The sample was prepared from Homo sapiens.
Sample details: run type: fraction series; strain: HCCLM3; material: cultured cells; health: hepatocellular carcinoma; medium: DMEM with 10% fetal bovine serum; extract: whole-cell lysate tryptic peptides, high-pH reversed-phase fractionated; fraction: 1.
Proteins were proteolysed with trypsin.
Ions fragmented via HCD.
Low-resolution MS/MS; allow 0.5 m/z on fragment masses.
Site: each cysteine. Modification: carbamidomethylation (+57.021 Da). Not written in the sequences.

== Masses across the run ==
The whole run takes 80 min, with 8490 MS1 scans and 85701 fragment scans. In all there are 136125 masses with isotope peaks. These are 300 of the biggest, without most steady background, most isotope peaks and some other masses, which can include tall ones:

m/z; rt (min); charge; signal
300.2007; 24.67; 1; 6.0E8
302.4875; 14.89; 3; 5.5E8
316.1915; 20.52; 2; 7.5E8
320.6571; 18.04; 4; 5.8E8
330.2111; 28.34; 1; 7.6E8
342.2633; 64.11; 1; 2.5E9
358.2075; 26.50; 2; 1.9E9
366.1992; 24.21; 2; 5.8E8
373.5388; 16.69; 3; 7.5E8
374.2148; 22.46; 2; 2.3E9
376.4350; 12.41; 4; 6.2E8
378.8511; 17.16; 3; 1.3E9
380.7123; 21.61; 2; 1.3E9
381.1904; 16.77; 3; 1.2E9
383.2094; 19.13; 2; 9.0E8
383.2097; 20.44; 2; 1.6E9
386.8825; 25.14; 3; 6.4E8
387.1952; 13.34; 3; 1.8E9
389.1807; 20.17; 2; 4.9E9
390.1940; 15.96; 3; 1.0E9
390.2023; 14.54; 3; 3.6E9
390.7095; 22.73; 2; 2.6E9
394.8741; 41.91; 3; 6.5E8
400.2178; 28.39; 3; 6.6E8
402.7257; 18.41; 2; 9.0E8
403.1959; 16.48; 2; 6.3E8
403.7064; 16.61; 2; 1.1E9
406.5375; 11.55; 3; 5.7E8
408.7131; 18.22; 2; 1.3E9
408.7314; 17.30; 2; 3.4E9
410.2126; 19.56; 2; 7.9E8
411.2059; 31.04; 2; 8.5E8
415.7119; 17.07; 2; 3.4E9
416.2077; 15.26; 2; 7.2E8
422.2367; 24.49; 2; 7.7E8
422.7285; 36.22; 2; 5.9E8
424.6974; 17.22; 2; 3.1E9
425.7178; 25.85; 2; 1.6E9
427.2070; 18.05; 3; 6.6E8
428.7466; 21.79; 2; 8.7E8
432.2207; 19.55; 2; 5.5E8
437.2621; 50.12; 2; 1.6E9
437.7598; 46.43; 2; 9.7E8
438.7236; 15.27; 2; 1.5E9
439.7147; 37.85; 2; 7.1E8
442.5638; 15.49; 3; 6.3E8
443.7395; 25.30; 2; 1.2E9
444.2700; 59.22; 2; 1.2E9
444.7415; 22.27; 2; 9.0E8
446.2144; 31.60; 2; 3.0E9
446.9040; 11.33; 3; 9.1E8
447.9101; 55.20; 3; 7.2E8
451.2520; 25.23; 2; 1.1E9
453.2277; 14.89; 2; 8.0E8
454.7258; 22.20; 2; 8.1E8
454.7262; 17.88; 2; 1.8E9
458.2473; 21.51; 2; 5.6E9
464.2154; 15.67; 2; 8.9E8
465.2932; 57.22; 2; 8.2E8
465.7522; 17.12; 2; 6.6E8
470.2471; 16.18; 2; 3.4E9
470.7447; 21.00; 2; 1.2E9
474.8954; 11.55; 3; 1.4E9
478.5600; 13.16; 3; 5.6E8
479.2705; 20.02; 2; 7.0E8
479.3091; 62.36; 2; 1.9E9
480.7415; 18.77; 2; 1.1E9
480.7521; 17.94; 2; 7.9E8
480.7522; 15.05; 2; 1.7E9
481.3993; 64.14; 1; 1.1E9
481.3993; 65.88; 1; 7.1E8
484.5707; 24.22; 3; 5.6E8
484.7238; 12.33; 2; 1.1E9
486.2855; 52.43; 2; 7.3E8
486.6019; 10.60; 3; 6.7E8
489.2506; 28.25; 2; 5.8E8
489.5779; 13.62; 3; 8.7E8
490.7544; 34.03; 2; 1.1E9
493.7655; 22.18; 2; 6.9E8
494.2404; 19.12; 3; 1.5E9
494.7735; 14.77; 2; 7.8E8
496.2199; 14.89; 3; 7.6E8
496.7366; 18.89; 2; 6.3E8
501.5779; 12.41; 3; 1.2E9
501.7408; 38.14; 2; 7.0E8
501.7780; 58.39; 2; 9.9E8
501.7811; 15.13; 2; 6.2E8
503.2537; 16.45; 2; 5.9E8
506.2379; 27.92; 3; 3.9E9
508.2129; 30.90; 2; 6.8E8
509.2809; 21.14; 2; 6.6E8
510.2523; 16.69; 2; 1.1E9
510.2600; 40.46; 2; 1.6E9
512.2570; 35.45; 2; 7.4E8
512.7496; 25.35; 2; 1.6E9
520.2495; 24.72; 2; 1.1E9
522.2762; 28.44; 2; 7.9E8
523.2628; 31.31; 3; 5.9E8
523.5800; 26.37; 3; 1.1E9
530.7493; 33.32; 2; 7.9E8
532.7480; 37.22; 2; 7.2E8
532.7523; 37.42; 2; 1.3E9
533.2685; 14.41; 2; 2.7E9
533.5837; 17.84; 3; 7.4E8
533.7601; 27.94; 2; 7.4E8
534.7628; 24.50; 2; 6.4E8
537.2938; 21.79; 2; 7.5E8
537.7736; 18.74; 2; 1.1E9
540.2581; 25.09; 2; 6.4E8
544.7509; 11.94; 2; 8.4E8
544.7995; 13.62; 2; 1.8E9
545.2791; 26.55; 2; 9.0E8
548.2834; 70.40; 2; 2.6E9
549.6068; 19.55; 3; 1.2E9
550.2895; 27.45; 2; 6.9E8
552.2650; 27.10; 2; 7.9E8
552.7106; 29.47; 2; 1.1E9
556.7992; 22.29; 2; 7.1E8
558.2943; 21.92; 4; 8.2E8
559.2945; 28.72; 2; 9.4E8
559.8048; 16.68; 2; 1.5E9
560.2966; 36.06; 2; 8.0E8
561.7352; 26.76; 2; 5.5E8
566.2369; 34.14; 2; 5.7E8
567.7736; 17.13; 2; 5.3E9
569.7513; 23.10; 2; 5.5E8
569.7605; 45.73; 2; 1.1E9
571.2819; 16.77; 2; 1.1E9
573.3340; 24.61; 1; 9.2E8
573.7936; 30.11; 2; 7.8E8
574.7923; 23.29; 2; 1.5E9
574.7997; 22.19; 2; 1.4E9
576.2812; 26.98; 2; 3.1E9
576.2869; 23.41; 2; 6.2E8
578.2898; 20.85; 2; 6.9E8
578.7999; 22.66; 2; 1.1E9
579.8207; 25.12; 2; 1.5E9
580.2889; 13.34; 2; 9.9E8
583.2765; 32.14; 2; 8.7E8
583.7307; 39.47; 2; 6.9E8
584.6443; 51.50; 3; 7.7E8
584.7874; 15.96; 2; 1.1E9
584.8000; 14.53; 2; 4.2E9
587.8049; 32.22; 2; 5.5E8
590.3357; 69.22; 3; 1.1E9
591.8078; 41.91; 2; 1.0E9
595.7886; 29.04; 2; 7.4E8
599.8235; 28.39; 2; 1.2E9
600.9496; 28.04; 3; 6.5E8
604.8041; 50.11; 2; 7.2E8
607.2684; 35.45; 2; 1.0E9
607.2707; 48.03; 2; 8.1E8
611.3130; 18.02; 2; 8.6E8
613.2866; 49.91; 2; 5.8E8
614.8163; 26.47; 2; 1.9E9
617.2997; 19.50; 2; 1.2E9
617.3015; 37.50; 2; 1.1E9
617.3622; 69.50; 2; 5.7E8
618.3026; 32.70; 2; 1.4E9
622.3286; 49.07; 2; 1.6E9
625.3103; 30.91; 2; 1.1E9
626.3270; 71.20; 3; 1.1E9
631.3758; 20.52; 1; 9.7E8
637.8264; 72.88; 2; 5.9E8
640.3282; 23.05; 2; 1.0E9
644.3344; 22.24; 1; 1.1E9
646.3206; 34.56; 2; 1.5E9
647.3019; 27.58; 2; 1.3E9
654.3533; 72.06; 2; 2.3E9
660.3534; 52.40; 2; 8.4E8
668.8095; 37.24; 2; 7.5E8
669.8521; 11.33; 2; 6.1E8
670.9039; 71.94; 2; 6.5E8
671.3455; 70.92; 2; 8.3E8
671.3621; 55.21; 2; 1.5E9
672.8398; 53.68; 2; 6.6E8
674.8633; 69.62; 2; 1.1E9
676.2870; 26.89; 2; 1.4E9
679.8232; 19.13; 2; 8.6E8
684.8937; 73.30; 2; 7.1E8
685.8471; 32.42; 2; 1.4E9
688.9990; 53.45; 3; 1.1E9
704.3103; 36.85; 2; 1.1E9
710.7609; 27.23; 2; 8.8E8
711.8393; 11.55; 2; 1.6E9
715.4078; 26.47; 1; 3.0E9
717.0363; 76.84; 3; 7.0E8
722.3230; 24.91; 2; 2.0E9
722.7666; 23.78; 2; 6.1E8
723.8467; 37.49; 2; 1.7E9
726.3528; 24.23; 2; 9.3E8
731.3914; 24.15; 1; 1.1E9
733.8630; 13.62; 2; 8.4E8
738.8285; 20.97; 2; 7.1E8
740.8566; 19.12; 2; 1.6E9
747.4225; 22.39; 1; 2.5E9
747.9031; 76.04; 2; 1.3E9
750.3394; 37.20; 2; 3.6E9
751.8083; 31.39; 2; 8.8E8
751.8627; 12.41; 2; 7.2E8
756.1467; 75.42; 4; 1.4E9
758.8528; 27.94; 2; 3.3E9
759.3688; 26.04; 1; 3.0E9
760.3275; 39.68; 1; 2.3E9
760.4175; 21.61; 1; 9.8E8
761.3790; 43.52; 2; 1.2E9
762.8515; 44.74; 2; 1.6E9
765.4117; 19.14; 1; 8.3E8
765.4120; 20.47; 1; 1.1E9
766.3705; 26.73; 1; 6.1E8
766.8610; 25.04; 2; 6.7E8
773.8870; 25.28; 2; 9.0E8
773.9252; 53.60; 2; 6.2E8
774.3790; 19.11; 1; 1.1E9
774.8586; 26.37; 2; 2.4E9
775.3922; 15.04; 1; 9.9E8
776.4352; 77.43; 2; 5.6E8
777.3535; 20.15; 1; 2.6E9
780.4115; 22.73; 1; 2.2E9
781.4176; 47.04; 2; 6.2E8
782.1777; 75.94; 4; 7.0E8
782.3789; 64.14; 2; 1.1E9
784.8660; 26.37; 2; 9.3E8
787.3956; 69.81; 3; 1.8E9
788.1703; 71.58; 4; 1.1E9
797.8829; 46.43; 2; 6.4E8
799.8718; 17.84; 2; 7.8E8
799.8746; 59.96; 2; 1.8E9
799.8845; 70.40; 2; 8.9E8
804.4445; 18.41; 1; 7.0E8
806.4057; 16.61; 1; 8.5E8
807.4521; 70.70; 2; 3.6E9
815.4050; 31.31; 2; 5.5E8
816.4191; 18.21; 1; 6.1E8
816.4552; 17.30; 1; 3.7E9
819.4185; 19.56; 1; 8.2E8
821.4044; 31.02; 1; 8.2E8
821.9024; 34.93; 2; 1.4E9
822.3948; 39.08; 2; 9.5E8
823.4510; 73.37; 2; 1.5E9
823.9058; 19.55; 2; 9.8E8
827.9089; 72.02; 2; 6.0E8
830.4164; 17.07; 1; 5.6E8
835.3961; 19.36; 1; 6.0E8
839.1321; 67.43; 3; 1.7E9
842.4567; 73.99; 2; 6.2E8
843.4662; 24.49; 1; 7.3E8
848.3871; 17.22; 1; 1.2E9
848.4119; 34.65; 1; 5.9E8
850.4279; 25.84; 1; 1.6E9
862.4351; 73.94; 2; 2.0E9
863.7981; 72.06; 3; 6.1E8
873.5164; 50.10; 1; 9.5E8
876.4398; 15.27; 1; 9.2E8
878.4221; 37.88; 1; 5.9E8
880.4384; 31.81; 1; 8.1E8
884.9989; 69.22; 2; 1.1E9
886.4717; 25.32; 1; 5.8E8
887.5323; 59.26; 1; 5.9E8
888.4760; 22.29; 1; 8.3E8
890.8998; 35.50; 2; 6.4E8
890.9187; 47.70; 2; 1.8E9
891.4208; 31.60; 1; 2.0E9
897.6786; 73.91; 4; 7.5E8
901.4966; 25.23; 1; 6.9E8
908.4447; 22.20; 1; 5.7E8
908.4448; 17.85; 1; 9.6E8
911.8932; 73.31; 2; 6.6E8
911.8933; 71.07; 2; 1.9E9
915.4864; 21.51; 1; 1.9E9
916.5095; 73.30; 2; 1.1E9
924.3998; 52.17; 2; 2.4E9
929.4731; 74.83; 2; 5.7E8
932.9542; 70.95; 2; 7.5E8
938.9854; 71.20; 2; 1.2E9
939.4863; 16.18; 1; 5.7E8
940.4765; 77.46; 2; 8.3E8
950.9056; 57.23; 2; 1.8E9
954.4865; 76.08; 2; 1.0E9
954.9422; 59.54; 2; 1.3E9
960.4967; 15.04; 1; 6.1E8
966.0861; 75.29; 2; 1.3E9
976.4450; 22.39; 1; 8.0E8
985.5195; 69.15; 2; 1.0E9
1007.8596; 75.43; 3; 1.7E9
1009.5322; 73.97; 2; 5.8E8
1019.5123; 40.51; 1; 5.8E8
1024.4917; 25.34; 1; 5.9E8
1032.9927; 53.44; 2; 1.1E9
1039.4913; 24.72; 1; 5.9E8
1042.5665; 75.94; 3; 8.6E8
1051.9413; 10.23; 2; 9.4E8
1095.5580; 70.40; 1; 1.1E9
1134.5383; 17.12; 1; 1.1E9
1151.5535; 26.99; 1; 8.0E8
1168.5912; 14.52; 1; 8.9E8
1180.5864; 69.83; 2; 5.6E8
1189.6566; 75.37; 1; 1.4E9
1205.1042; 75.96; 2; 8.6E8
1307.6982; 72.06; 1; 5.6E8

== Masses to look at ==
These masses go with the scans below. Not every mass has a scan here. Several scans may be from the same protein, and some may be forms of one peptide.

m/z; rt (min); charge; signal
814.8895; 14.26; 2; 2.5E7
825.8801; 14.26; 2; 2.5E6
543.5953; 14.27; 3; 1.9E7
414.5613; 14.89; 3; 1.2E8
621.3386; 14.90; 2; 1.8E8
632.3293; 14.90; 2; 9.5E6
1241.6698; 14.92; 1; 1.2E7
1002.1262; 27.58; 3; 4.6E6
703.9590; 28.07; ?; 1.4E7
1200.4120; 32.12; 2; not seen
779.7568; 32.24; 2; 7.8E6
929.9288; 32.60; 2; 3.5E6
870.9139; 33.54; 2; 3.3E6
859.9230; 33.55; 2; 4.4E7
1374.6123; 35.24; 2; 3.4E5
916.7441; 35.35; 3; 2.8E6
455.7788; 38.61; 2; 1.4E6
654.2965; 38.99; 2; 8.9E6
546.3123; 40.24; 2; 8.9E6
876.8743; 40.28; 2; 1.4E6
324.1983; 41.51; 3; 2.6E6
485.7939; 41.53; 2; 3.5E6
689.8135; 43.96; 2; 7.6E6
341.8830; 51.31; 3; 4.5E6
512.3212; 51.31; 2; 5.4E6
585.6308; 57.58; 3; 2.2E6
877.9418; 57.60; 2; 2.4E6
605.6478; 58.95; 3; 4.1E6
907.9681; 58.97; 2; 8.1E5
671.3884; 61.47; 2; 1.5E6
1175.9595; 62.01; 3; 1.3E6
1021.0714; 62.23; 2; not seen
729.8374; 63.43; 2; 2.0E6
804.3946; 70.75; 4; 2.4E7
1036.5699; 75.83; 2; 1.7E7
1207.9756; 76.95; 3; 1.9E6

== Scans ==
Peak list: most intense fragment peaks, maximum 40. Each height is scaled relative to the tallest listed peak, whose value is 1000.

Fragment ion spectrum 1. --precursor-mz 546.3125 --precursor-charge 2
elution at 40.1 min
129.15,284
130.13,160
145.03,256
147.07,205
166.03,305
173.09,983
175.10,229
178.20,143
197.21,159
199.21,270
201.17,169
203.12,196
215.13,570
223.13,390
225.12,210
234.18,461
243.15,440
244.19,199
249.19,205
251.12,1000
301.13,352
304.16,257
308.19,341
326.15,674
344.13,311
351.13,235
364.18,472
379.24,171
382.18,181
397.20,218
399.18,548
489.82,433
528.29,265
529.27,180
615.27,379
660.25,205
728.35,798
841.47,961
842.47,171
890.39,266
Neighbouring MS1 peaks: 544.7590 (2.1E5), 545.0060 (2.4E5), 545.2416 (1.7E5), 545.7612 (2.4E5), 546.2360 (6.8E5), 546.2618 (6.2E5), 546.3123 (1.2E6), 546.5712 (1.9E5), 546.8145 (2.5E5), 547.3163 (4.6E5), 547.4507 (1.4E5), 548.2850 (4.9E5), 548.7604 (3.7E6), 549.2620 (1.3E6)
Sequence: LHLLGQEGPK
ID confidence: secure, 99%
Could also be: none found
Ions assigned: y1-18 129.15; y1 147.07; a2 223.13; b2 251.12; y3 301.13; y6^2 308.19; b3 364.18; y9^2 489.82; y6 615.27; y7 728.35; y8 841.47; y8 iso1 842.47

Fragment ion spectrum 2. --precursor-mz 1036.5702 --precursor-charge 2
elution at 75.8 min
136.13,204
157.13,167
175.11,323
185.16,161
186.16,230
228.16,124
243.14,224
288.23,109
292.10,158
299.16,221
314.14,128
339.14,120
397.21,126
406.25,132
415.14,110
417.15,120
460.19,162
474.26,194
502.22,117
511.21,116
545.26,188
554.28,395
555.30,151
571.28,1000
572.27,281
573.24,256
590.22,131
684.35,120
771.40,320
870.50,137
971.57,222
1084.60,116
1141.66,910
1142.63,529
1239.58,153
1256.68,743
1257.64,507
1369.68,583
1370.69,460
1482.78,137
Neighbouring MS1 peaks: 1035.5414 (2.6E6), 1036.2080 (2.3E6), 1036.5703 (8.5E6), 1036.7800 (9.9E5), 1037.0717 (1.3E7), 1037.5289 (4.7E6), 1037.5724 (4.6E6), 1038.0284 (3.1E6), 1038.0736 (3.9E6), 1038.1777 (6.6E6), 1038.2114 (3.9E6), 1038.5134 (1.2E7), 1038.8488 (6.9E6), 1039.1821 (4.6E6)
Sequence: ALNAGYILN(+0.98)GLTVSIPGLER
ID confidence: uncertain, 40%
Could also be: none found
Ions assigned: imm(Y) 136.13; a2 or y1-18 157.13; y1 175.11; b2 185.16; b3 299.16; y3 417.15; y4 474.26; y5-17 554.28; y5-17 iso1 555.30; y5 571.28; b6 590.22; y6 684.35; y7 771.40; y8 870.50; y9 971.57; y10 1084.60; y11 1141.66; y11 iso1 1142.63; y12-17 1239.58; y12 1256.68; y12 iso1 1257.64; y13 1369.68; y13 iso1 1370.69; y14 1482.78

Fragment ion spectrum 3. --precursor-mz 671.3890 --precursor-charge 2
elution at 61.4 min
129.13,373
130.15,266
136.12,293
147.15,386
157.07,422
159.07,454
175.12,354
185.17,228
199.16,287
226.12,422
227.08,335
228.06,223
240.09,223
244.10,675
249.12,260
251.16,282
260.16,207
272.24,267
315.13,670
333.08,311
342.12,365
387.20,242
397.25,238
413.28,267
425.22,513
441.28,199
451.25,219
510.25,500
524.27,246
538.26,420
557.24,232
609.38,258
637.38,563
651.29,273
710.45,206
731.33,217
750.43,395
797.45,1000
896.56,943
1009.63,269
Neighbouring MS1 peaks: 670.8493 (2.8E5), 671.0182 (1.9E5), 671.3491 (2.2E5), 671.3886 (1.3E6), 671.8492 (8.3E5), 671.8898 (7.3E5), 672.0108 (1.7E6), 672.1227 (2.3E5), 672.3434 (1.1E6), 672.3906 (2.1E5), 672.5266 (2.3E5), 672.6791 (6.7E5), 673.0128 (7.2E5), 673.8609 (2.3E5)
Sequence: SSSALVSSLHLLK
ID confidence: secure, 98%
Could also be: none found
Ions assigned: y1-18 129.13; y1 147.15; b2-18 157.07; b2 175.12; b3-18 244.10; y2 260.16; b4-18 315.13; b4 333.08; y4 510.25; y6 710.45; y7 797.45; y8 896.56; y9 1009.63

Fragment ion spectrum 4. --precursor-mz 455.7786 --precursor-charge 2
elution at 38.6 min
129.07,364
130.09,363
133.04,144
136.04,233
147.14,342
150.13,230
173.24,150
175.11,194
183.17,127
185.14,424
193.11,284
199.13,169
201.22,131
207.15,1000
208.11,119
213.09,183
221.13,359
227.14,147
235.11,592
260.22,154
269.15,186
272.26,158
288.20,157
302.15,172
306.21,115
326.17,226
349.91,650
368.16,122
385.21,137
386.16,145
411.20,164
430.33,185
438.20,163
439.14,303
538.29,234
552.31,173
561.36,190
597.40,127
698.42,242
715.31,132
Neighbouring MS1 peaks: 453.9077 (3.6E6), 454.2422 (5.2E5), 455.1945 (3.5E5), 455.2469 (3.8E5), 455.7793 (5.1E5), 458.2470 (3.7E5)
Sequence: LVHMGLLK
ID confidence: secure, 98%
Could also be: none found
Ions assigned: y1-18 129.07; y1 147.14; a2 185.14; b2 213.09; y2 260.22; y6^2 349.91; y4 430.33; b5 538.29; y5 561.36; y6 698.42

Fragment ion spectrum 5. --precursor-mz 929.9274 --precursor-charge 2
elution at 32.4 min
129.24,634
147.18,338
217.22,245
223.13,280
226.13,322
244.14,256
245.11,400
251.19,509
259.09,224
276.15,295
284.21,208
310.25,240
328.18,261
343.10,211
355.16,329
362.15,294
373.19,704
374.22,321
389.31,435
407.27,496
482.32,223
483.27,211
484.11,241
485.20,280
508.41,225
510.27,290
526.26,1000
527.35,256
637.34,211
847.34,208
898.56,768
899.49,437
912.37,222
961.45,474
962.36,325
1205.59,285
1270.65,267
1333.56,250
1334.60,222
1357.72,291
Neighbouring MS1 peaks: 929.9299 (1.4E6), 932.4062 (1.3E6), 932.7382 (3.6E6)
Sequence: KDEESGGGSNPFQHLEK
ID confidence: secure, 99%
Could also be: none found
Ions assigned: y1-18 129.24; y1 147.18; b2-18 226.13; b2 244.14; y2-17 259.09; y2 276.15; b3-18 355.16; b3 373.19; y3 389.31; b4-18 484.11; b4-17 485.20; y4-18 508.41; y4 526.26; y4 iso1 527.35; y5-17 637.34; b9 847.34; y7 898.56; y7 iso1 899.49; b10 961.45; b10 iso1 962.36; b12 1205.59; y12 1270.65; b13 1333.56; b13 iso1 1334.60; y13 1357.72

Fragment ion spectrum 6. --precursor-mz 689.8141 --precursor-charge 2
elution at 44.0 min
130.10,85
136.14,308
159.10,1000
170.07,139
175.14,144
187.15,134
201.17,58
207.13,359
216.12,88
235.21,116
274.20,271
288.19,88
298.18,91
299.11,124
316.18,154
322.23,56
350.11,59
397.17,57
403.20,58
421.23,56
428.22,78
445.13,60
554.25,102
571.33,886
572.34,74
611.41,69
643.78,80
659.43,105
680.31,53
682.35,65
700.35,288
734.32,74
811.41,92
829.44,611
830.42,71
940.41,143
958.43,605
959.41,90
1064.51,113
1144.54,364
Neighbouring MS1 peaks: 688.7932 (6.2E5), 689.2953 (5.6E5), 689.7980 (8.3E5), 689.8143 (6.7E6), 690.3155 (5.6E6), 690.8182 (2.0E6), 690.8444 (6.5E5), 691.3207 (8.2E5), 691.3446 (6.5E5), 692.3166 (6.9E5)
Sequence: AYWEEEPAEVR
ID confidence: secure, 99%
Could also be: none found
Ions assigned: imm(Y) 136.14; imm(W) 159.10; y1 175.14; a2 207.13; b2 235.21; y2 274.20; b3 421.23; y5-17 554.25; y5 571.33; y5 iso1 572.34; y6-18 682.35; y6 700.35; y7-18 811.41; y7 829.44; y7 iso1 830.42; y8-18 940.41; y8 958.43; y8 iso1 959.41; y9 1144.54

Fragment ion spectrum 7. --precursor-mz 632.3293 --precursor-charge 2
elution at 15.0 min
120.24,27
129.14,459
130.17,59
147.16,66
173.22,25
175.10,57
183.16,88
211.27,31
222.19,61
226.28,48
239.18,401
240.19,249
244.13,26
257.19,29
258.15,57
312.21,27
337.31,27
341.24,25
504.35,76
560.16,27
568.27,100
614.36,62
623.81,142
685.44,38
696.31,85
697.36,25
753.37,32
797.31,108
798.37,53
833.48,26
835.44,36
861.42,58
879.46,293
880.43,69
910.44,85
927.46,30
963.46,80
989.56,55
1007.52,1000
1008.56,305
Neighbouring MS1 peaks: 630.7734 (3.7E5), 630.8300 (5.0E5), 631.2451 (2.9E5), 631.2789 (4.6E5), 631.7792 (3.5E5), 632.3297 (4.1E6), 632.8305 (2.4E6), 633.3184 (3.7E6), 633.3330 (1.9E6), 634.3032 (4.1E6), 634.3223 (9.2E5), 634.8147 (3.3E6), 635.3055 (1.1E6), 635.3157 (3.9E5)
Sequence: QKPITPETAEK and a sodium ion in place of a proton (+21.982 Da), position not fixed by the fragments
ID confidence: probable, 90%
Could also be: none found
Ions assigned: y1-18 129.14; y1 147.16; b2-18 239.18; b2 257.19; b3-17 337.31; y9^2 504.35; b5 or y10^2 568.27; y6 696.31; y6 iso1 697.36; y7 797.31; y7 iso1 798.37; y8 910.44; y9-18 989.56; y9 1007.52; y9 iso1 1008.56

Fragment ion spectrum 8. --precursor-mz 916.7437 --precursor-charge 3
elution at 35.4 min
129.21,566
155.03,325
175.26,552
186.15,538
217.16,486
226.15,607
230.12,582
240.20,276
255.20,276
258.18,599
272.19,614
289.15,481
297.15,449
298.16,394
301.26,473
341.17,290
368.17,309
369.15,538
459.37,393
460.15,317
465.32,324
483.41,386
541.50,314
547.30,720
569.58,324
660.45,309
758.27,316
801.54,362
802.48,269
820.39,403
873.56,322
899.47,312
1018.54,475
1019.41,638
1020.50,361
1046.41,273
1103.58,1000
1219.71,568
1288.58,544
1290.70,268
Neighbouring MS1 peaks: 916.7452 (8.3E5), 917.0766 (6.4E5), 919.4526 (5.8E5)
Sequence: TQAFQEQEQGQGQGQGEPCISSTPR
ID confidence: secure, 99%
Could also be: none found
Ions assigned: y1 175.26; b2 230.12; y2-17 255.20; y2 272.19; b3 301.26; y8^2 459.37; y5 547.30; y6 660.45; y15^2 801.54; y7 820.39; y9 1046.41; y10 1103.58; y12 1288.58

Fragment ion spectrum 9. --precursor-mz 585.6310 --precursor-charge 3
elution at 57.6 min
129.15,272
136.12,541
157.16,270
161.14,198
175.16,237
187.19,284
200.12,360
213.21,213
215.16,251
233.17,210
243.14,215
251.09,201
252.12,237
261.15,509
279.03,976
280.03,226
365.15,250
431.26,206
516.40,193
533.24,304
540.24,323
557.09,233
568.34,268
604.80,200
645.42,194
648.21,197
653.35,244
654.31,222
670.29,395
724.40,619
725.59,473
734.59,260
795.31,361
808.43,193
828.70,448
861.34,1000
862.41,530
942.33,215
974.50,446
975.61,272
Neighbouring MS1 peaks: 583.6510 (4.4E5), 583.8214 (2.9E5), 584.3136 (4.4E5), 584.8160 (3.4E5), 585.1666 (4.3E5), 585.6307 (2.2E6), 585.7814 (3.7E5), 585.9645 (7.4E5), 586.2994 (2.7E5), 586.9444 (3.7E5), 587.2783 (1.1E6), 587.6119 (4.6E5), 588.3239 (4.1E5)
Sequence: VGMEINHLHALFMSR
ID confidence: secure, 99%
Could also be: none found
Ions assigned: a2 129.15; b2 or y1-18 157.16; y1 175.16; y7^2 431.26; b9^2 516.40; y4 540.24; y10-17^2 or y10-18^2 604.80; y5 653.35; y11^2 670.29; y6 724.40; y12^2 734.59; y14^2 828.70; y7 861.34; y7 iso1 862.41; y8 974.50; y8 iso1 975.61

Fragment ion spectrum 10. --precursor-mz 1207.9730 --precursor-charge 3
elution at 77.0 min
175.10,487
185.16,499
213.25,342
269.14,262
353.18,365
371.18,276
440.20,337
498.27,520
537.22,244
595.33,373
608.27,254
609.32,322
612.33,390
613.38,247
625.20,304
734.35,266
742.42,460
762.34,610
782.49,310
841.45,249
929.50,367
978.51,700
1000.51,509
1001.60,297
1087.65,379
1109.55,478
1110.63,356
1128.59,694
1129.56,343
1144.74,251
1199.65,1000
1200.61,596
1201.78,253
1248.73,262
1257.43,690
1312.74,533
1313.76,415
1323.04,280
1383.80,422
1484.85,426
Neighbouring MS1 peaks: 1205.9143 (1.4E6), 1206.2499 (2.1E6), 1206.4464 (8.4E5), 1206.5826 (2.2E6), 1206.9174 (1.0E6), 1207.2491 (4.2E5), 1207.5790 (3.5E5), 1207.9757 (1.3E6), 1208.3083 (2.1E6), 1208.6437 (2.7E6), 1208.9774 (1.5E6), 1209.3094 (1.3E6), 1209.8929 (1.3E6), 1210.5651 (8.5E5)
Sequence: VIGTLEEVHMPQN(+0.98)GINHPGITALAQAFAVNPLLR
ID confidence: uncertain, 60%
Could also be: VIGTLEEVHMPQNGIN(+0.98)HPGITALAQAFAVNPLLR [outside chance, 35%]
Ions assigned (top candidate): y1 175.10; a2 185.16; b2 213.25; b4-18 353.18; b4 371.18; y4 498.27; b6-18 or y5-17 595.33; y5 612.33; b7 742.42; y7 782.49; b8 841.45; y8 929.50; b9 978.51; y9 1000.51; y9 iso1 1001.60; b10 1109.55; b10 iso1 1110.63; y10 1128.59; y10 iso1 1129.56; y22^2 1144.74; y11 1199.65; y11 iso1 1200.61; y24^2 1257.43; y12 1312.74; y12 iso1 1313.76; y25^2 1323.04; y13 1383.80; y14 1484.85

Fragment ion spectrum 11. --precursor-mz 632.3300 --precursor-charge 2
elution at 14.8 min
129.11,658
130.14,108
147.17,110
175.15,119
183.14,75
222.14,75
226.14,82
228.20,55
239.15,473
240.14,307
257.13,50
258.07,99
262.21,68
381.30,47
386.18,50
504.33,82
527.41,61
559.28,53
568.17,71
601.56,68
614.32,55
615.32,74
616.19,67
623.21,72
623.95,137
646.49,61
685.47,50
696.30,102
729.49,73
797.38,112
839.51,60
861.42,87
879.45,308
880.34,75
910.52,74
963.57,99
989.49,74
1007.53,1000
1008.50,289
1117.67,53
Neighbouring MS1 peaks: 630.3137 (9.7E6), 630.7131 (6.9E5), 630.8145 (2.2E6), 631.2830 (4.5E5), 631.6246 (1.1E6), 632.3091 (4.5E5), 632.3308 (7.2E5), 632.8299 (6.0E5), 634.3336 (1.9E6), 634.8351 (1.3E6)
Same precursor as scan 7 and at about the same time. A modification may sit on another residue here, which would move the fragments between the two sites. Recurring here: that scan's b2, y1, y6, y7, y8, y9 and y9^2.
Sequence: QKPITPETAEK with a sodium ion in place of a proton (+21.982 Da) (unlocalised)
ID confidence: probable, 90%
Could also be: none found
Ions assigned: y1-18 129.11; y1 147.17; b2-18 239.15; b2 257.13; y9^2 504.33; y6 696.30; y7 797.38; y8 910.52; y9-18 989.49; y9 1007.53; y9 iso1 1008.50

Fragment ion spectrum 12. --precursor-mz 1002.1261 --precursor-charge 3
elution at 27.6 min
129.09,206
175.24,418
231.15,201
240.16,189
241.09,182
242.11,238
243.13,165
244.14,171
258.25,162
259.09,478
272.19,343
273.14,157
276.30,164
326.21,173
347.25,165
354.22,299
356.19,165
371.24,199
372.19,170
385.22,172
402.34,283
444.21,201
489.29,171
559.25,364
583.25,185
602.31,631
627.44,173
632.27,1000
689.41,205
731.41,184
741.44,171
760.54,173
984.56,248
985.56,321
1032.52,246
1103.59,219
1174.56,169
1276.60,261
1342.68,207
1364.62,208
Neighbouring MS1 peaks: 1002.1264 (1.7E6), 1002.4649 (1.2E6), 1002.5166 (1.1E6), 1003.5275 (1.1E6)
Sequence: EELQANGSAPAADKEEPAAAGSGAASPSAAEK, carrying a sodium ion in place of a proton (+21.982 Da) at an undetermined site
ID confidence: uncertain, 40%
Could also be: none found
Ions assigned: y1-18 129.09; a2 231.15; y2-18 258.25; b2 259.09; y2 276.30; y3 347.25; b3-18 354.22; y6 602.31; y7 689.41; y8 760.54; y12 1032.52; y13 1103.59; y14 1174.56; b13 1276.60; y16 1342.68

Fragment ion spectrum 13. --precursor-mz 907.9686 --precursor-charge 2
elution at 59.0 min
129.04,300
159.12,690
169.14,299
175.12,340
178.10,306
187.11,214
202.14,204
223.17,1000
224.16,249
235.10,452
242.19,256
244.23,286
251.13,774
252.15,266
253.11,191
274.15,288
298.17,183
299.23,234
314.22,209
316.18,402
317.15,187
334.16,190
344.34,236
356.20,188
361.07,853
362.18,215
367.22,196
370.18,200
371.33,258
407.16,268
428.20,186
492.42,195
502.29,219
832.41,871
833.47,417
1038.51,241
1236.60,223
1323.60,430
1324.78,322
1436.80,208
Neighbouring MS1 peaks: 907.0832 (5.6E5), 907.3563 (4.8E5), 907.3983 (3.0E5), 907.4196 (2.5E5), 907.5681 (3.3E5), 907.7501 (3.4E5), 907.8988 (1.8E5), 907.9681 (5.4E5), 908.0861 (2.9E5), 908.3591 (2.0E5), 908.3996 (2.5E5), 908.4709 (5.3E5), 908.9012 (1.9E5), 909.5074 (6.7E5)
Sequence: HLQLSFQEPHFYLR
ID confidence: secure, 99%
Could also be: none found
Ions assigned: y1 175.12; a2 223.17; b2 251.13; b4 or b8^2 492.42; y6 832.41; y6 iso1 833.47; y9 1236.60; y10 1323.60; y10 iso1 1324.78; y11 1436.80

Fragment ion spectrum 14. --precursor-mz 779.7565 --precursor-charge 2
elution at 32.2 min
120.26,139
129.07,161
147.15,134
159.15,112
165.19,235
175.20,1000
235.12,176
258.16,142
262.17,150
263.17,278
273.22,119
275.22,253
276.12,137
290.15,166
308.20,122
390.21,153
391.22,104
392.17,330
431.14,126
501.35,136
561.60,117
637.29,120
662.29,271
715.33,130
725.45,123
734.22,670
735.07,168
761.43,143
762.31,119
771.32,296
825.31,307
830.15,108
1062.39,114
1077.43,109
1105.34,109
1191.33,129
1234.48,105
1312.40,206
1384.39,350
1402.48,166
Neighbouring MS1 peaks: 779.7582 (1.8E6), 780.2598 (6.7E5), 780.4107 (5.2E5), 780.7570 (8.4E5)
Sequence: FCECDNFNCDR and a sodium ion in place of a proton (+21.982 Da), position not fixed by the fragments
ID confidence: uncertain, 40%
Could also be: none found
Ions assigned: y1 175.20; y2 290.15; b2 308.20; a3 431.14; b5 734.22; b5 iso1 735.07; y6 825.31; b6-18 830.15; y9-17 1234.48; b10 1384.39

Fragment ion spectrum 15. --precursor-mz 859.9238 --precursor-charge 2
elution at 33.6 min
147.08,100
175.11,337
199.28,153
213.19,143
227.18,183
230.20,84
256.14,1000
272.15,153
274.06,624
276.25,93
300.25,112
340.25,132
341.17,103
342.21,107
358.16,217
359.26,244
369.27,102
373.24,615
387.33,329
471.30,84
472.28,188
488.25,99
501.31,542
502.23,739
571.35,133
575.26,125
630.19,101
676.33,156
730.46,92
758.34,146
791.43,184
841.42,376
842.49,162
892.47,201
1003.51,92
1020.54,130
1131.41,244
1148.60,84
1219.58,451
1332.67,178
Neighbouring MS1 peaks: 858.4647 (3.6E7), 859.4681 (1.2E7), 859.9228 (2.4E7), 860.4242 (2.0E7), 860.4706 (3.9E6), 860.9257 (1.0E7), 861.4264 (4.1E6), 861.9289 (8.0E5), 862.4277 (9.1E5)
Sequence: SSVLIAQQTDTSDPEK
ID confidence: secure, 99%
Could also be: none found
Ions assigned: a2 or y1 147.08; b2 175.11; b3-18 256.14; b3 274.06; y2 276.25; a4 359.26; b4-18 369.27; y3 373.24; b4 387.33; y4-17 471.30; a5 472.28; y4 488.25; b6 571.35; y5 575.26; y6 676.33; y7 791.43; y8 892.47; y9-17 1003.51; y9 1020.54; y10 1148.60; y11 1219.58; y12 1332.67

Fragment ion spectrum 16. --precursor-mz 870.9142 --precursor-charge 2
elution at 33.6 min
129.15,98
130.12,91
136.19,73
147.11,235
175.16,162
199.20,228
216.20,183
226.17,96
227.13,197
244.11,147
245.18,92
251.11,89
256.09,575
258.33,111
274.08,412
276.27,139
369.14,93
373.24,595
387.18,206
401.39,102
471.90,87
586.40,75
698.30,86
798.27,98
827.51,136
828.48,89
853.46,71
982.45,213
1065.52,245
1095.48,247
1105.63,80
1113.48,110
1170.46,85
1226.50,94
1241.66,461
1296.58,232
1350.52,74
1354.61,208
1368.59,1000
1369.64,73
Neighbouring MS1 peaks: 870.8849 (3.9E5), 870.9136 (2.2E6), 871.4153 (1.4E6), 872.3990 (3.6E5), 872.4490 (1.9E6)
Relative to scan 15, the neutral mass is about 21.98 Da heavier. Recurring here: that scan's b2, b3, b4, y2 and y3. Moved by the same mass: that scan's y10 to 1170.46, y11 to 1241.66, y12 to 1354.61.
Sequence: SSVLIAQQTDTSDPEK + a sodium ion in place of a proton (+21.982 Da) (site open)
ID confidence: probable, 90%
Could also be: none found
Ions assigned: y1-18 129.15; y1 or a2 147.11; b2 175.16; b3-18 256.09; b3 274.08; y2 276.27; b4-18 369.14; y3 373.24; b4 387.18; b8 827.51; b8 iso1 828.48; b10 1065.52; y10 1170.46; y11 1241.66; b13-18 1350.52; y12 1354.61; b13 1368.59; b13 iso1 1369.64

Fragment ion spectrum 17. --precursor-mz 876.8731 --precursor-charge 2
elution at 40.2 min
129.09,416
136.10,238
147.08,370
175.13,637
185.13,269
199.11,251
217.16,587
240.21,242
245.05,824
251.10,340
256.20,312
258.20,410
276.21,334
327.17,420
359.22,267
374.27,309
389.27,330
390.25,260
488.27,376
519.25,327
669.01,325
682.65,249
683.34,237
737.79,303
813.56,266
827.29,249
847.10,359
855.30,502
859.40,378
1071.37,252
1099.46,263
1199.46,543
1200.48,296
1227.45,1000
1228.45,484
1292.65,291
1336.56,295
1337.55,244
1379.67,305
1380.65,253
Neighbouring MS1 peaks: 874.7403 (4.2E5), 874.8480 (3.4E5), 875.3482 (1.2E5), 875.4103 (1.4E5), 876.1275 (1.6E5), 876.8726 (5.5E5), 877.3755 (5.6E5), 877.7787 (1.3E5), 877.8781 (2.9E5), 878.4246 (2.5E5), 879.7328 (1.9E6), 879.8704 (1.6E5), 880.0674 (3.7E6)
Sequence: no peptide assigned

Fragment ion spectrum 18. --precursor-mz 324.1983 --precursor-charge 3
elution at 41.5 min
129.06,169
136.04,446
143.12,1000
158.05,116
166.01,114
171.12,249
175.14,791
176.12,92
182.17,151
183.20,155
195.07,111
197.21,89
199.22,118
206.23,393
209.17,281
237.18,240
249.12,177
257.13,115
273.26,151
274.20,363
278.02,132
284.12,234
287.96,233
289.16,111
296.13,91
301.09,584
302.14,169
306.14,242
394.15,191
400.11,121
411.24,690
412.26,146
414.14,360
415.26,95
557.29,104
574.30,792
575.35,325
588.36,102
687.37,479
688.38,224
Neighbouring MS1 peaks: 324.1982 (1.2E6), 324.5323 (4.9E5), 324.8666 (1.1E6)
Sequence: LGLLYHVR
ID confidence: secure, 99%
Could also be: none found
Ions assigned: imm(Y) 136.04; a2 143.12; y1-17 158.05; b2 171.12; y1 175.14; b4^2 199.22; y3^2 206.23; y2-17 257.13; y2 274.20; b3 284.12; y4^2 287.96; y3 411.24; y3 iso1 412.26; y4-17 557.29; y4 574.30; y4 iso1 575.35; y5 687.37; y5 iso1 688.38

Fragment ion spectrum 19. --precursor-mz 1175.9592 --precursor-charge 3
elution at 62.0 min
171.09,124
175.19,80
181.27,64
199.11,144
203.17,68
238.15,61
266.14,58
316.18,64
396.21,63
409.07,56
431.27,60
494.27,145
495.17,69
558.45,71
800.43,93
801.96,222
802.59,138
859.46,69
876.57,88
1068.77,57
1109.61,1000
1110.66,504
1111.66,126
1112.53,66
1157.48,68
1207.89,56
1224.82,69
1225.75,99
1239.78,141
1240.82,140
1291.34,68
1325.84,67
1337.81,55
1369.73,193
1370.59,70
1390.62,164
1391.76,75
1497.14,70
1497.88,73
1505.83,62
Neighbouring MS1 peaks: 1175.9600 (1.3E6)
Sequence: SDMPTPGTSATPGLRPGLGKPPAIDPLVNQAAAGLR as its M+2 isotope
ID confidence: probable, 90%
Could also be: none found
Ions assigned: y1 175.19; b2 203.17; b3-18 316.18; b4 431.27; y6 558.45; y8 800.43; y16^2 801.96; y11 1109.61; y11 iso1 1110.66; y12 1224.82; y25^2 1239.78; y27^2 1325.84; y13 1337.81; y28^2 1369.73; y31^2 1497.14; y15 1505.83

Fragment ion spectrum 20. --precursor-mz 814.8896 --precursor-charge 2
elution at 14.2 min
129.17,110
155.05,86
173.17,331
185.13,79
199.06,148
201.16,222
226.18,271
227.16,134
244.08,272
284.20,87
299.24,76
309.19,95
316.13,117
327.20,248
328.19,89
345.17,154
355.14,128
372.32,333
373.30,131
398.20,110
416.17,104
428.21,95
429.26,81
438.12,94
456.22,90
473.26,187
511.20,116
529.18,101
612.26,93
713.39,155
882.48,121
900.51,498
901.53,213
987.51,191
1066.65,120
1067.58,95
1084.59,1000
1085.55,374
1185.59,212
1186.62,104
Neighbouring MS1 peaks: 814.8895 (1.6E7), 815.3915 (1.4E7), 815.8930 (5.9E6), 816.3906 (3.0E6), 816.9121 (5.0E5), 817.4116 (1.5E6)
Sequence: AEDGATPSPSNETPKK
ID confidence: probable, 95%
Could also be: none found
Ions assigned: y1-18 129.17; a2 173.17; b2 201.16; b3-17 299.24; b3 316.13; a4 345.17; b4-18 355.14; y3 372.32; a5 416.17; y4-17 456.22; y4 473.26; y8-18 882.48; y8 900.51; y8 iso1 901.53; y9 987.51; y10-18 1066.65; y10 1084.59; y10 iso1 1085.55; y11 1185.59; y11 iso1 1186.62

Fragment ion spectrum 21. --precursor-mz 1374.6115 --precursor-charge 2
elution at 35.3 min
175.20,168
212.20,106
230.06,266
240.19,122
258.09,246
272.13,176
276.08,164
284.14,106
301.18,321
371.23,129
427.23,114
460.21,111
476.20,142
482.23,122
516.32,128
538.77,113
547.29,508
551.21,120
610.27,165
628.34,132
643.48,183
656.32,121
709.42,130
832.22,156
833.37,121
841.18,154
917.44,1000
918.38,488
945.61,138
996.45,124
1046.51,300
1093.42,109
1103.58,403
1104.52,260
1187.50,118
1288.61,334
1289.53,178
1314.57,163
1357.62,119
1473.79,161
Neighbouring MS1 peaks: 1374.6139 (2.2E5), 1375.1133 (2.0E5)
Same neutral mass as scan 8, in a different charge state and at about the same time. Shared peaks include that scan's b2, b3, y1, y2, y5, y9, y10 and y12.
Sequence: TQAFQEQEQGQGQGQGEPCISSTPR
ID confidence: secure, 99%
Could also be: none found
Ions assigned: y1 175.20; b2-18 212.20; b2 230.06; y2 272.13; b3-17 284.14; b3 301.18; y4 460.21; y5 547.29; b7 833.37; y8 917.44; y8 iso1 918.38; y9 1046.51; y10 1103.58; y10 iso1 1104.52; y12 1288.61; y12 iso1 1289.53; b12-18 1314.57; y14 1473.79

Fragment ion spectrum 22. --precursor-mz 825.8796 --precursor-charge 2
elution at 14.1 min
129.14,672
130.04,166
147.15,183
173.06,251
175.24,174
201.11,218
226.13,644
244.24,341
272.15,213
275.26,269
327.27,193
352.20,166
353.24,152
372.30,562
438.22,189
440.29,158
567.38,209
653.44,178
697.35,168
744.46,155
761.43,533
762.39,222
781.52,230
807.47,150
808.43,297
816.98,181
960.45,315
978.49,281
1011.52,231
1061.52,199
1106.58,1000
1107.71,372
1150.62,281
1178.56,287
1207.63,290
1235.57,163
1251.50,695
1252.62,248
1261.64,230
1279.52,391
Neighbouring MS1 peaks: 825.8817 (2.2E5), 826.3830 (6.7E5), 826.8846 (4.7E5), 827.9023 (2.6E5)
Sequence: AEDGATPSPSNETPKK and a sodium ion in place of a proton (+21.982 Da), position not fixed by the fragments
ID confidence: uncertain, 40%
Could also be: none found
Ions assigned: y1-18 129.14; y1 147.15; a2 173.06; b2 201.11; y2 275.26; y3 372.30; y15-18^2 781.52; y7-18 807.47; b9-18 or y7-17 808.43; p-18^2 816.98; y10 1106.58; y10 iso1 1107.71; b12 1178.56; y11 1207.63; y12-17 1261.64; b13 1279.52

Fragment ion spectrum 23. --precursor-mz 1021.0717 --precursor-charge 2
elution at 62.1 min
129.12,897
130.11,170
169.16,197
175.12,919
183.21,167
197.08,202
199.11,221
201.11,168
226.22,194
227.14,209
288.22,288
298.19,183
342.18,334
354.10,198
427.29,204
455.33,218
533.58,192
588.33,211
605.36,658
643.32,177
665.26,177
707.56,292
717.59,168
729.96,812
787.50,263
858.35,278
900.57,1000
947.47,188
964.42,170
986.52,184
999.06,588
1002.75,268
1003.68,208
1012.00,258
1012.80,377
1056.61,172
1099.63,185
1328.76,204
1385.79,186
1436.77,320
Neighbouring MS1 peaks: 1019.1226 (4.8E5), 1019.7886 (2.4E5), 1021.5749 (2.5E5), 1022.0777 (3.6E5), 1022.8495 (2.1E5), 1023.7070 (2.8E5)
Sequence: LKPEDITQIQPQQLVLR + a sodium ion in place of a proton (+21.982 Da) (site open)
ID confidence: probable, 90%
Could also be: none found
Ions assigned: y1 175.12; y2 288.22; b5-17 588.33; b5 605.36; b11^2 643.32; b12^2 707.56; y15^2 900.57; b8 947.47; y16^2 or y8-17 964.42; p-18^2 1012.00; a12 1385.79; y12 1436.77

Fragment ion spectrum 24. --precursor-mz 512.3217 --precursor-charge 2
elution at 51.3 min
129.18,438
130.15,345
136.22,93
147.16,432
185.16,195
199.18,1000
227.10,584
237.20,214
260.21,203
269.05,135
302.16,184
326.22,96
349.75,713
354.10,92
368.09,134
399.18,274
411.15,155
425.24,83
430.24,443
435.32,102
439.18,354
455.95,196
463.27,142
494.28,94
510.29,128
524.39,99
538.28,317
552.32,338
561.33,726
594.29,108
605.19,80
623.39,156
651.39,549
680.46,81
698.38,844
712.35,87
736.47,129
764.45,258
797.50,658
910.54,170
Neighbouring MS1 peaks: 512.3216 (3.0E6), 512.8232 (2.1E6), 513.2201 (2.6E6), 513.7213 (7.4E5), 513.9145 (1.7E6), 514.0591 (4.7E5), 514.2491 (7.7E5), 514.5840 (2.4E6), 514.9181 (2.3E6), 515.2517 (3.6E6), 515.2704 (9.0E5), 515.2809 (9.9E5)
Compared with scan 4, this peptide measures about 113.09 Da heavier. The peaks in common include scan 4's y1, y2, y4, y5, y6 and y6^2. Moved by the same mass: scan 4's b2 to 326.22 (b3 here), b5 to 651.39 (b6 here).
Sequence: LLVHMGLLK
ID confidence: secure, 99%
Could also be: none found
Ions assigned: y1-18 129.18; y1 147.16; a2 199.18; b2 227.10; y2 260.21; b3 326.22; y6^2 349.75; y7^2 399.18; y4 430.24; a4 435.32; y8^2 455.95; b4 463.27; y5 561.33; b5 594.29; a6 623.39; b6 651.39; y6 698.38; a7 736.47; b7 764.45; y7 797.50; y8 910.54

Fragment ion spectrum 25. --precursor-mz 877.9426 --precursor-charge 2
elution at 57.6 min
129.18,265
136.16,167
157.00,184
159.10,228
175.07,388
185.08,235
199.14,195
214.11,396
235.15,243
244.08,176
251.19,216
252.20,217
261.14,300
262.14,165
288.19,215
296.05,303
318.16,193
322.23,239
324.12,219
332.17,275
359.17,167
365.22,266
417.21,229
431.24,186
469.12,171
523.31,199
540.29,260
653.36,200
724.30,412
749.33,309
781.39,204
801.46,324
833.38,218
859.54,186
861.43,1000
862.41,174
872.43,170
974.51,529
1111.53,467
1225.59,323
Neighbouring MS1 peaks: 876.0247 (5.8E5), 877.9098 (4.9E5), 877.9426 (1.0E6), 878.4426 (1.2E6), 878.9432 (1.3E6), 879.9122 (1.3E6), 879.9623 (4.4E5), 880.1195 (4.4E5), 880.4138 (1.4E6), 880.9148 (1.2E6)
Same neutral mass as scan 9, at another charge and at about the same time. Recurring here: that scan's y1, y4, y5, y6, y7, y7^2 and y8.
Sequence: VGMEINHLHALFMSR
ID confidence: secure, 99%
Could also be: none found
Ions assigned: a2 129.18; b2 157.00; y1 175.07; y2-18 244.08; y2 262.14; b3 288.19; b4 417.21; y7^2 431.24; y4-17 523.31; y4 540.29; y5 653.36; y6 724.30; b7 781.39; y7 861.43; y7 iso1 862.41; y8 974.51; y9 1111.53; y10 1225.59

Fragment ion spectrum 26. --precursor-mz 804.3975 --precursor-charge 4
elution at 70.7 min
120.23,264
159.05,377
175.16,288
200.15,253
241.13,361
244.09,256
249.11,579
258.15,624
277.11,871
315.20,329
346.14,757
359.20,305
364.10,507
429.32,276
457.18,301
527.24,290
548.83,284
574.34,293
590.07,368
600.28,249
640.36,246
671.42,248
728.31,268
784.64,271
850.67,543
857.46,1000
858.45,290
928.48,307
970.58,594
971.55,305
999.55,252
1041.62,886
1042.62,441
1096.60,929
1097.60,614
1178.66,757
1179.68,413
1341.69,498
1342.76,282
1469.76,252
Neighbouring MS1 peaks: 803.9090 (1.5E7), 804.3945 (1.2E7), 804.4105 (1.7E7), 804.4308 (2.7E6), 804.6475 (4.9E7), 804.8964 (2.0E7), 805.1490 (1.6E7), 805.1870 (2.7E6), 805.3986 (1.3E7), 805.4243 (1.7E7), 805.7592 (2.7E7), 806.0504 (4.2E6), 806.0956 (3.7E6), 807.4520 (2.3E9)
Sequence: WVNEAQEAASSDNIMVQYHALGLLYHVR
ID confidence: secure, 99%
Could also be: none found
Ions assigned: imm(W) 159.05; y1 175.16; a2 258.15; y7^2 or b7^2 429.32; y4 574.34; y10^2 590.07; b5 600.28; y11^2 671.42; b6 728.31; y14^2 850.67; y7 857.46; y7 iso1 858.45; b8 or b17-18^2 928.48; y8 970.58; y8 iso1 971.55; b9 999.55; y9 1041.62; y9 iso1 1042.62; y10 1178.66; y10 iso1 1179.68; y11 1341.69; y11 iso1 1342.76; y12 1469.76

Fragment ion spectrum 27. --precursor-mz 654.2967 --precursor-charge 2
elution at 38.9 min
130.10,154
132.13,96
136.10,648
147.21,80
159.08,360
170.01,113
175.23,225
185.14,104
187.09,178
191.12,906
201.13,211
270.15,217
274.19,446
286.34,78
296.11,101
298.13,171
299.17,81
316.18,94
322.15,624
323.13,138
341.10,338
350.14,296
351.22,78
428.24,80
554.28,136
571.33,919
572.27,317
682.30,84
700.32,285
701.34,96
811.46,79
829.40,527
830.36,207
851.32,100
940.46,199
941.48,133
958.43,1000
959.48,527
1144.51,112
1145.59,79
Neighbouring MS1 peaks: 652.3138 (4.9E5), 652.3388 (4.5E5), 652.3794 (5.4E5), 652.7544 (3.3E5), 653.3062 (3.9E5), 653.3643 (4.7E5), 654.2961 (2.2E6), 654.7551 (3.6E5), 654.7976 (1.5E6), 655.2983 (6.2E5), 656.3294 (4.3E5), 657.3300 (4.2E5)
Compared with scan 6, this peptide measures about 71.03 Da lighter. Recurring here: that scan's y1, y2, y5, y6, y7, y8 and y9. Moved by the same mass: scan 6's b3 to 350.14 (b2 here).
Sequence: YWEEEPAEVR
ID confidence: secure, 99%
Could also be: none found
Ions assigned: imm(W) 159.08; y1 175.23; y2 274.19; y5^2 286.34; a2 322.15; b2 350.14; b2 iso1 351.22; y5-17 554.28; y5 571.33; y5 iso1 572.27; y6-18 682.30; y6 700.32; y6 iso1 701.34; y7-18 811.46; y7 829.40; y7 iso1 830.36; y8-18 940.46; y8-18 iso1 941.48; y8 958.43; y8 iso1 959.48; y9 1144.51; y9 iso1 1145.59

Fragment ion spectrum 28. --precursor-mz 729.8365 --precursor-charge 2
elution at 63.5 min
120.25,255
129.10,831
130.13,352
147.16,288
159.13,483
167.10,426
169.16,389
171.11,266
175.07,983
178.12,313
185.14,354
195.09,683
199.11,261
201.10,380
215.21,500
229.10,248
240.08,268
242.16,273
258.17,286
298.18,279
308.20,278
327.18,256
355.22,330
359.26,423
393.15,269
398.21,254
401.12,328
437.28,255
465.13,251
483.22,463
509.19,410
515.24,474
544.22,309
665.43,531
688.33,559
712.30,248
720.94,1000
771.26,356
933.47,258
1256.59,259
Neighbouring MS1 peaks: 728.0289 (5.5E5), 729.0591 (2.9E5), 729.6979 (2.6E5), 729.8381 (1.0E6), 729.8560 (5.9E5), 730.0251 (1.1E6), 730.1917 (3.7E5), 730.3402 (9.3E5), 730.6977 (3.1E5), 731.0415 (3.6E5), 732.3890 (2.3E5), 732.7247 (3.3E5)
Sequence: EIEDFDSLEALR and a sodium ion in place of a proton (+21.982 Da), position not fixed by the fragments
ID confidence: uncertain, 40%
Could also be: SIPLDEGEDEAQR [outside chance, 25%]
Ions assigned (top candidate): imm(F) 120.25; y1 175.07; a2 215.21; y3 359.26; y7-18^2 393.15; b4 509.19; y11^2 665.43; y6 688.33; p-18^2 720.94; b6 771.26; y8-17 933.47; a11 1256.59

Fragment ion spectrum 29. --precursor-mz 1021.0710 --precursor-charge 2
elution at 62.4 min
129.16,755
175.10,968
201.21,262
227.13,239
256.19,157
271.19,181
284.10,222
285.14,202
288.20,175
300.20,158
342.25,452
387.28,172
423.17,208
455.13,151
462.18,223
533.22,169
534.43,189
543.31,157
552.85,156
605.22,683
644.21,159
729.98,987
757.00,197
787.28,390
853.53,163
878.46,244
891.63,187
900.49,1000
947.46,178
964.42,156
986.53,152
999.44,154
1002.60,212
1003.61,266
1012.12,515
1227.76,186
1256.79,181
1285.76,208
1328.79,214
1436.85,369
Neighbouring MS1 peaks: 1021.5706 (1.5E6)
The same precursor as scan 23 and at about the same time. Recurring here: scan 23's b5, b8, y1, y2, y12 and y15^2.
Sequence: LKPEDITQIQPQQLVLR with a sodium ion in place of a proton (+21.982 Da) (unlocalised)
ID confidence: probable, 90%
Could also be: none found
Ions assigned: y1 175.10; y2-17 271.19; y2 288.20; y3 387.28; a4 462.18; b5 605.22; y7 853.53; y15-18^2 891.63; y15^2 900.49; b8 947.46; y16^2 or y8-17 964.42; p-18^2 1012.12; b11 1285.76; y12 1436.85

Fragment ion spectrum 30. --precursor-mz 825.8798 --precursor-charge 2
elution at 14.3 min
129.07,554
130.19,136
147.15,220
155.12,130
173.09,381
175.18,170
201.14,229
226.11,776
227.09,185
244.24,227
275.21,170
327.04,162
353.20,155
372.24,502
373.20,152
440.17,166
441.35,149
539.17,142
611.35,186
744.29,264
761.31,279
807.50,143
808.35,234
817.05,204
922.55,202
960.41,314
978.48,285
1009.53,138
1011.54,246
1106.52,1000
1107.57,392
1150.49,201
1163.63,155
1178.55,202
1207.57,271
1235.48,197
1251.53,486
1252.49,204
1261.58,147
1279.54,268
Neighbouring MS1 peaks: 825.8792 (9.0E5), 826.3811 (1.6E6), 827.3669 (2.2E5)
Compared with scan 20, this peptide measures about 21.98 Da heavier. Shared peaks include scan 20's b2 and y3. Moved by the same mass: that scan's y8 to 922.55, y9 to 1009.53, y10 to 1106.52, y11 to 1207.57.
Sequence: AEDGATPSPSNETPKK and a sodium ion in place of a proton (+21.982 Da), position not fixed by the fragments
ID confidence: probable, 90%
Could also be: none found
Ions assigned: y1-18 129.07; y1 147.15; a2 173.09; b2 201.14; y2 275.21; y3 372.24; y7-18 807.50; b9-18 or y7-17 808.35; p-18^2 817.05; y8 922.55; y9 1009.53; y10 1106.52; y10 iso1 1107.57; a12 1150.49; b12 1178.55; y11 1207.57; b13-18 or y12-17 1261.58; b13 1279.54

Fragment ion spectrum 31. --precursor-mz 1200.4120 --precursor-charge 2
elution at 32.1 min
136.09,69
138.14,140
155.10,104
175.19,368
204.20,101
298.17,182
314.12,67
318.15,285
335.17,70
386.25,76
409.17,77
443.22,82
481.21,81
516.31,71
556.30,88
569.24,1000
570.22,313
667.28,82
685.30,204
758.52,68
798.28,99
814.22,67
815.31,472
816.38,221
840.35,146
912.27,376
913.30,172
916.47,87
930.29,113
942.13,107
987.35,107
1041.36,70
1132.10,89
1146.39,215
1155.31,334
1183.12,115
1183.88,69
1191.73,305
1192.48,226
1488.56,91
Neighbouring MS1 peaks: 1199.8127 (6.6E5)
Sequence: HCECSTDEVNSEDMDAYCR with a sodium ion in place of a proton (+21.982 Da) (unlocalised)
ID confidence: probable, 90%
Could also be: none found
Ions assigned: imm(Y) 136.09; y1 175.19; b2 298.17; y2-17 318.15; y2 335.17; y3-17 481.21; y4 569.24; y4 iso1 570.22; y5-17 667.28; y6-17 798.28; y6 815.31; y6 iso1 816.38; b7 912.27; b15^2 916.47; y7 930.29; y18^2 1132.10; y9 1146.39; p-18^2 1191.73; y12 1488.56

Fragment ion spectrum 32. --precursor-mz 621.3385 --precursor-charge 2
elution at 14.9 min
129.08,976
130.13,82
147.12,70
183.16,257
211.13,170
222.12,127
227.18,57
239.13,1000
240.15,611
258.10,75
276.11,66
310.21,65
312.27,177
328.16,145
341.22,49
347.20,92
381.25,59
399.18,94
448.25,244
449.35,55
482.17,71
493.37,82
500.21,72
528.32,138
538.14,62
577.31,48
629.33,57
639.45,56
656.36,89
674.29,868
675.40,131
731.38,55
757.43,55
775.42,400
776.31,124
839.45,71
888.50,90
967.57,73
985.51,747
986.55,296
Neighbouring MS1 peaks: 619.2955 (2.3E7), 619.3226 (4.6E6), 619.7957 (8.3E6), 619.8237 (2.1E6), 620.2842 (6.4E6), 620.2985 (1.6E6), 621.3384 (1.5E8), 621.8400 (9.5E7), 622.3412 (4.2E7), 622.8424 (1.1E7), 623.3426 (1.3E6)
Against scan 7, this peptide measures about 21.98 Da lighter. Recurring here: that scan's y1. Moved by the same mass, divided by the ion's charge: scan 7's y6 to 674.29, y7 to 775.42, y8 to 888.50, y9 to 985.51, y9^2 to 493.37.
Sequence: QKPITPETAEK
ID confidence: secure, 99%
Could also be: none found
Ions assigned: y1-18 129.08; y1 147.12; b2-18 239.13; y2-18 258.10; y2 276.11; y3 347.20; y4 448.25; y9^2 493.37; y5 577.31; y6-18 656.36; y6 674.29; y6 iso1 675.40; y7-18 757.43; y7 775.42; y7 iso1 776.31; y8 888.50; y9-18 967.57; y9 985.51; y9 iso1 986.55

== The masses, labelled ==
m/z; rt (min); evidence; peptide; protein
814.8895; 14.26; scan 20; AEDGATPSPSNETPKK; MARCKS
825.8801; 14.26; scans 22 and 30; AEDGATPSPSNETPKK + a sodium ion in place of a proton (+21.982 Da) (site open); MARCKS
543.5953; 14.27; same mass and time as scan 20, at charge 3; AEDGATPSPSNETPKK; MARCKS
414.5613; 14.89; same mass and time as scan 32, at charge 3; QKPITPETAEK; CDC42
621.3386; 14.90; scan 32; QKPITPETAEK; CDC42
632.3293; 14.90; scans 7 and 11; QKPITPETAEK with a sodium ion in place of a proton (+21.982 Da) (unlocalised); CDC42
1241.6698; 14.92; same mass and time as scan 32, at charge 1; QKPITPETAEK; CDC42
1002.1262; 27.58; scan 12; EELQANGSAPAADKEEPAAAGSGAASPSAAEK, carrying a sodium ion in place of a proton (+21.982 Da) at an undetermined site (only a guess); MARCKS, if the peptide is right
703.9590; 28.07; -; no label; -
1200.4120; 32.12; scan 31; HCECSTDEVNSEDMDAYCR with a sodium ion in place of a proton (+21.982 Da) (unlocalised); ITGB1
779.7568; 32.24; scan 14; FCECDNFNCDR, carrying a sodium ion in place of a proton (+21.982 Da) at an undetermined site (only a guess); ITGB1, if the peptide is right
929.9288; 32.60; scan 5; KDEESGGGSNPFQHLEK; COPG1
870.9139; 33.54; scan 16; SSVLIAQQTDTSDPEK plus a sodium ion in place of a proton (+21.982 Da), site not determined; RANGAP1
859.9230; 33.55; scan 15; SSVLIAQQTDTSDPEK; RANGAP1
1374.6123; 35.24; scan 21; TQAFQEQEQGQGQGQGEPCISSTPR; SSH3
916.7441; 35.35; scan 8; TQAFQEQEQGQGQGQGEPCISSTPR; SSH3
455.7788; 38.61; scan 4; LVHMGLLK; RANGAP1
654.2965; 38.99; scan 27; YWEEEPAEVR; SEC23IP
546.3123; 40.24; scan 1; LHLLGQEGPK; COPG1
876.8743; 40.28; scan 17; no label; -
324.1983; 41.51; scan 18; LGLLYHVR; COPG1
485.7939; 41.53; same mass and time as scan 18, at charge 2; LGLLYHVR; COPG1
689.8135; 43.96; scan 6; AYWEEEPAEVR; SEC23IP
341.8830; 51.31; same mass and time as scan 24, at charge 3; LLVHMGLLK; RANGAP1
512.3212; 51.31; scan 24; LLVHMGLLK; RANGAP1
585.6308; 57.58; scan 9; VGMEINHLHALFMSR; SEC23IP
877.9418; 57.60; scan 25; VGMEINHLHALFMSR; SEC23IP
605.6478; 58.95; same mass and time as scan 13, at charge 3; HLQLSFQEPHFYLR; FOXK1
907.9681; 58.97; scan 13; HLQLSFQEPHFYLR; FOXK1
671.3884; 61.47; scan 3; SSSALVSSLHLLK; COPG1
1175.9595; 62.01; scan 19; SDMPTPGTSATPGLRPGLGKPPAIDPLVNQAAAGLR as its M+2 isotope; TLE1
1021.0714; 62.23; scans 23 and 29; LKPEDITQIQPQQLVLR + a sodium ion in place of a proton (+21.982 Da) (site open); ITGB1
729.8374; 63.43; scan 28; EIEDFDSLEALR plus a sodium ion in place of a proton (+21.982 Da), site not determined (only a guess); RANGAP1, if the peptide is right
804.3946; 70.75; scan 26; WVNEAQEAASSDNIMVQYHALGLLYHVR; COPG1
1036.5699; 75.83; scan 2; ALNAGYILN(+0.98)GLTVSIPGLER (only a guess); COPG1, if the peptide is right
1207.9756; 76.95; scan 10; VIGTLEEVHMPQN(+0.98)GINHPGITALAQAFAVNPLLR (site uncertain); RANGAP1

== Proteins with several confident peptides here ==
- Scans 1, 3, 5, 18 and 26: 5 peptides of Coatomer subunit gamma-1 (COPG1, Q9Y678). These scans cover residues 8-24, 156-168, 177-204 and 456-465 of its 874 residues. Scan 2 may belong here too.
- Scans 4, 10, 15, 16 and 24: 4 peptides of Ran GTPase-activating protein 1 (RANGAP1, P46060). These scans cover residues 206-239, 453-468 and 516-524 of its 587 residues. Scan 28 may belong here too.
- Scans 6, 9, 25 and 27: 3 peptides of SEC23-interacting protein (SEC23IP, Q9Y6Y8). These scans cover residues 331-341 and 555-569 of its 1000 residues.
- Scans 23, 29 and 31: 2 peptides of Integrin beta-1 (ITGB1, P05556). These scans cover residues 106-122 and 499-517 of its 798 residues. Scan 14 may belong here too.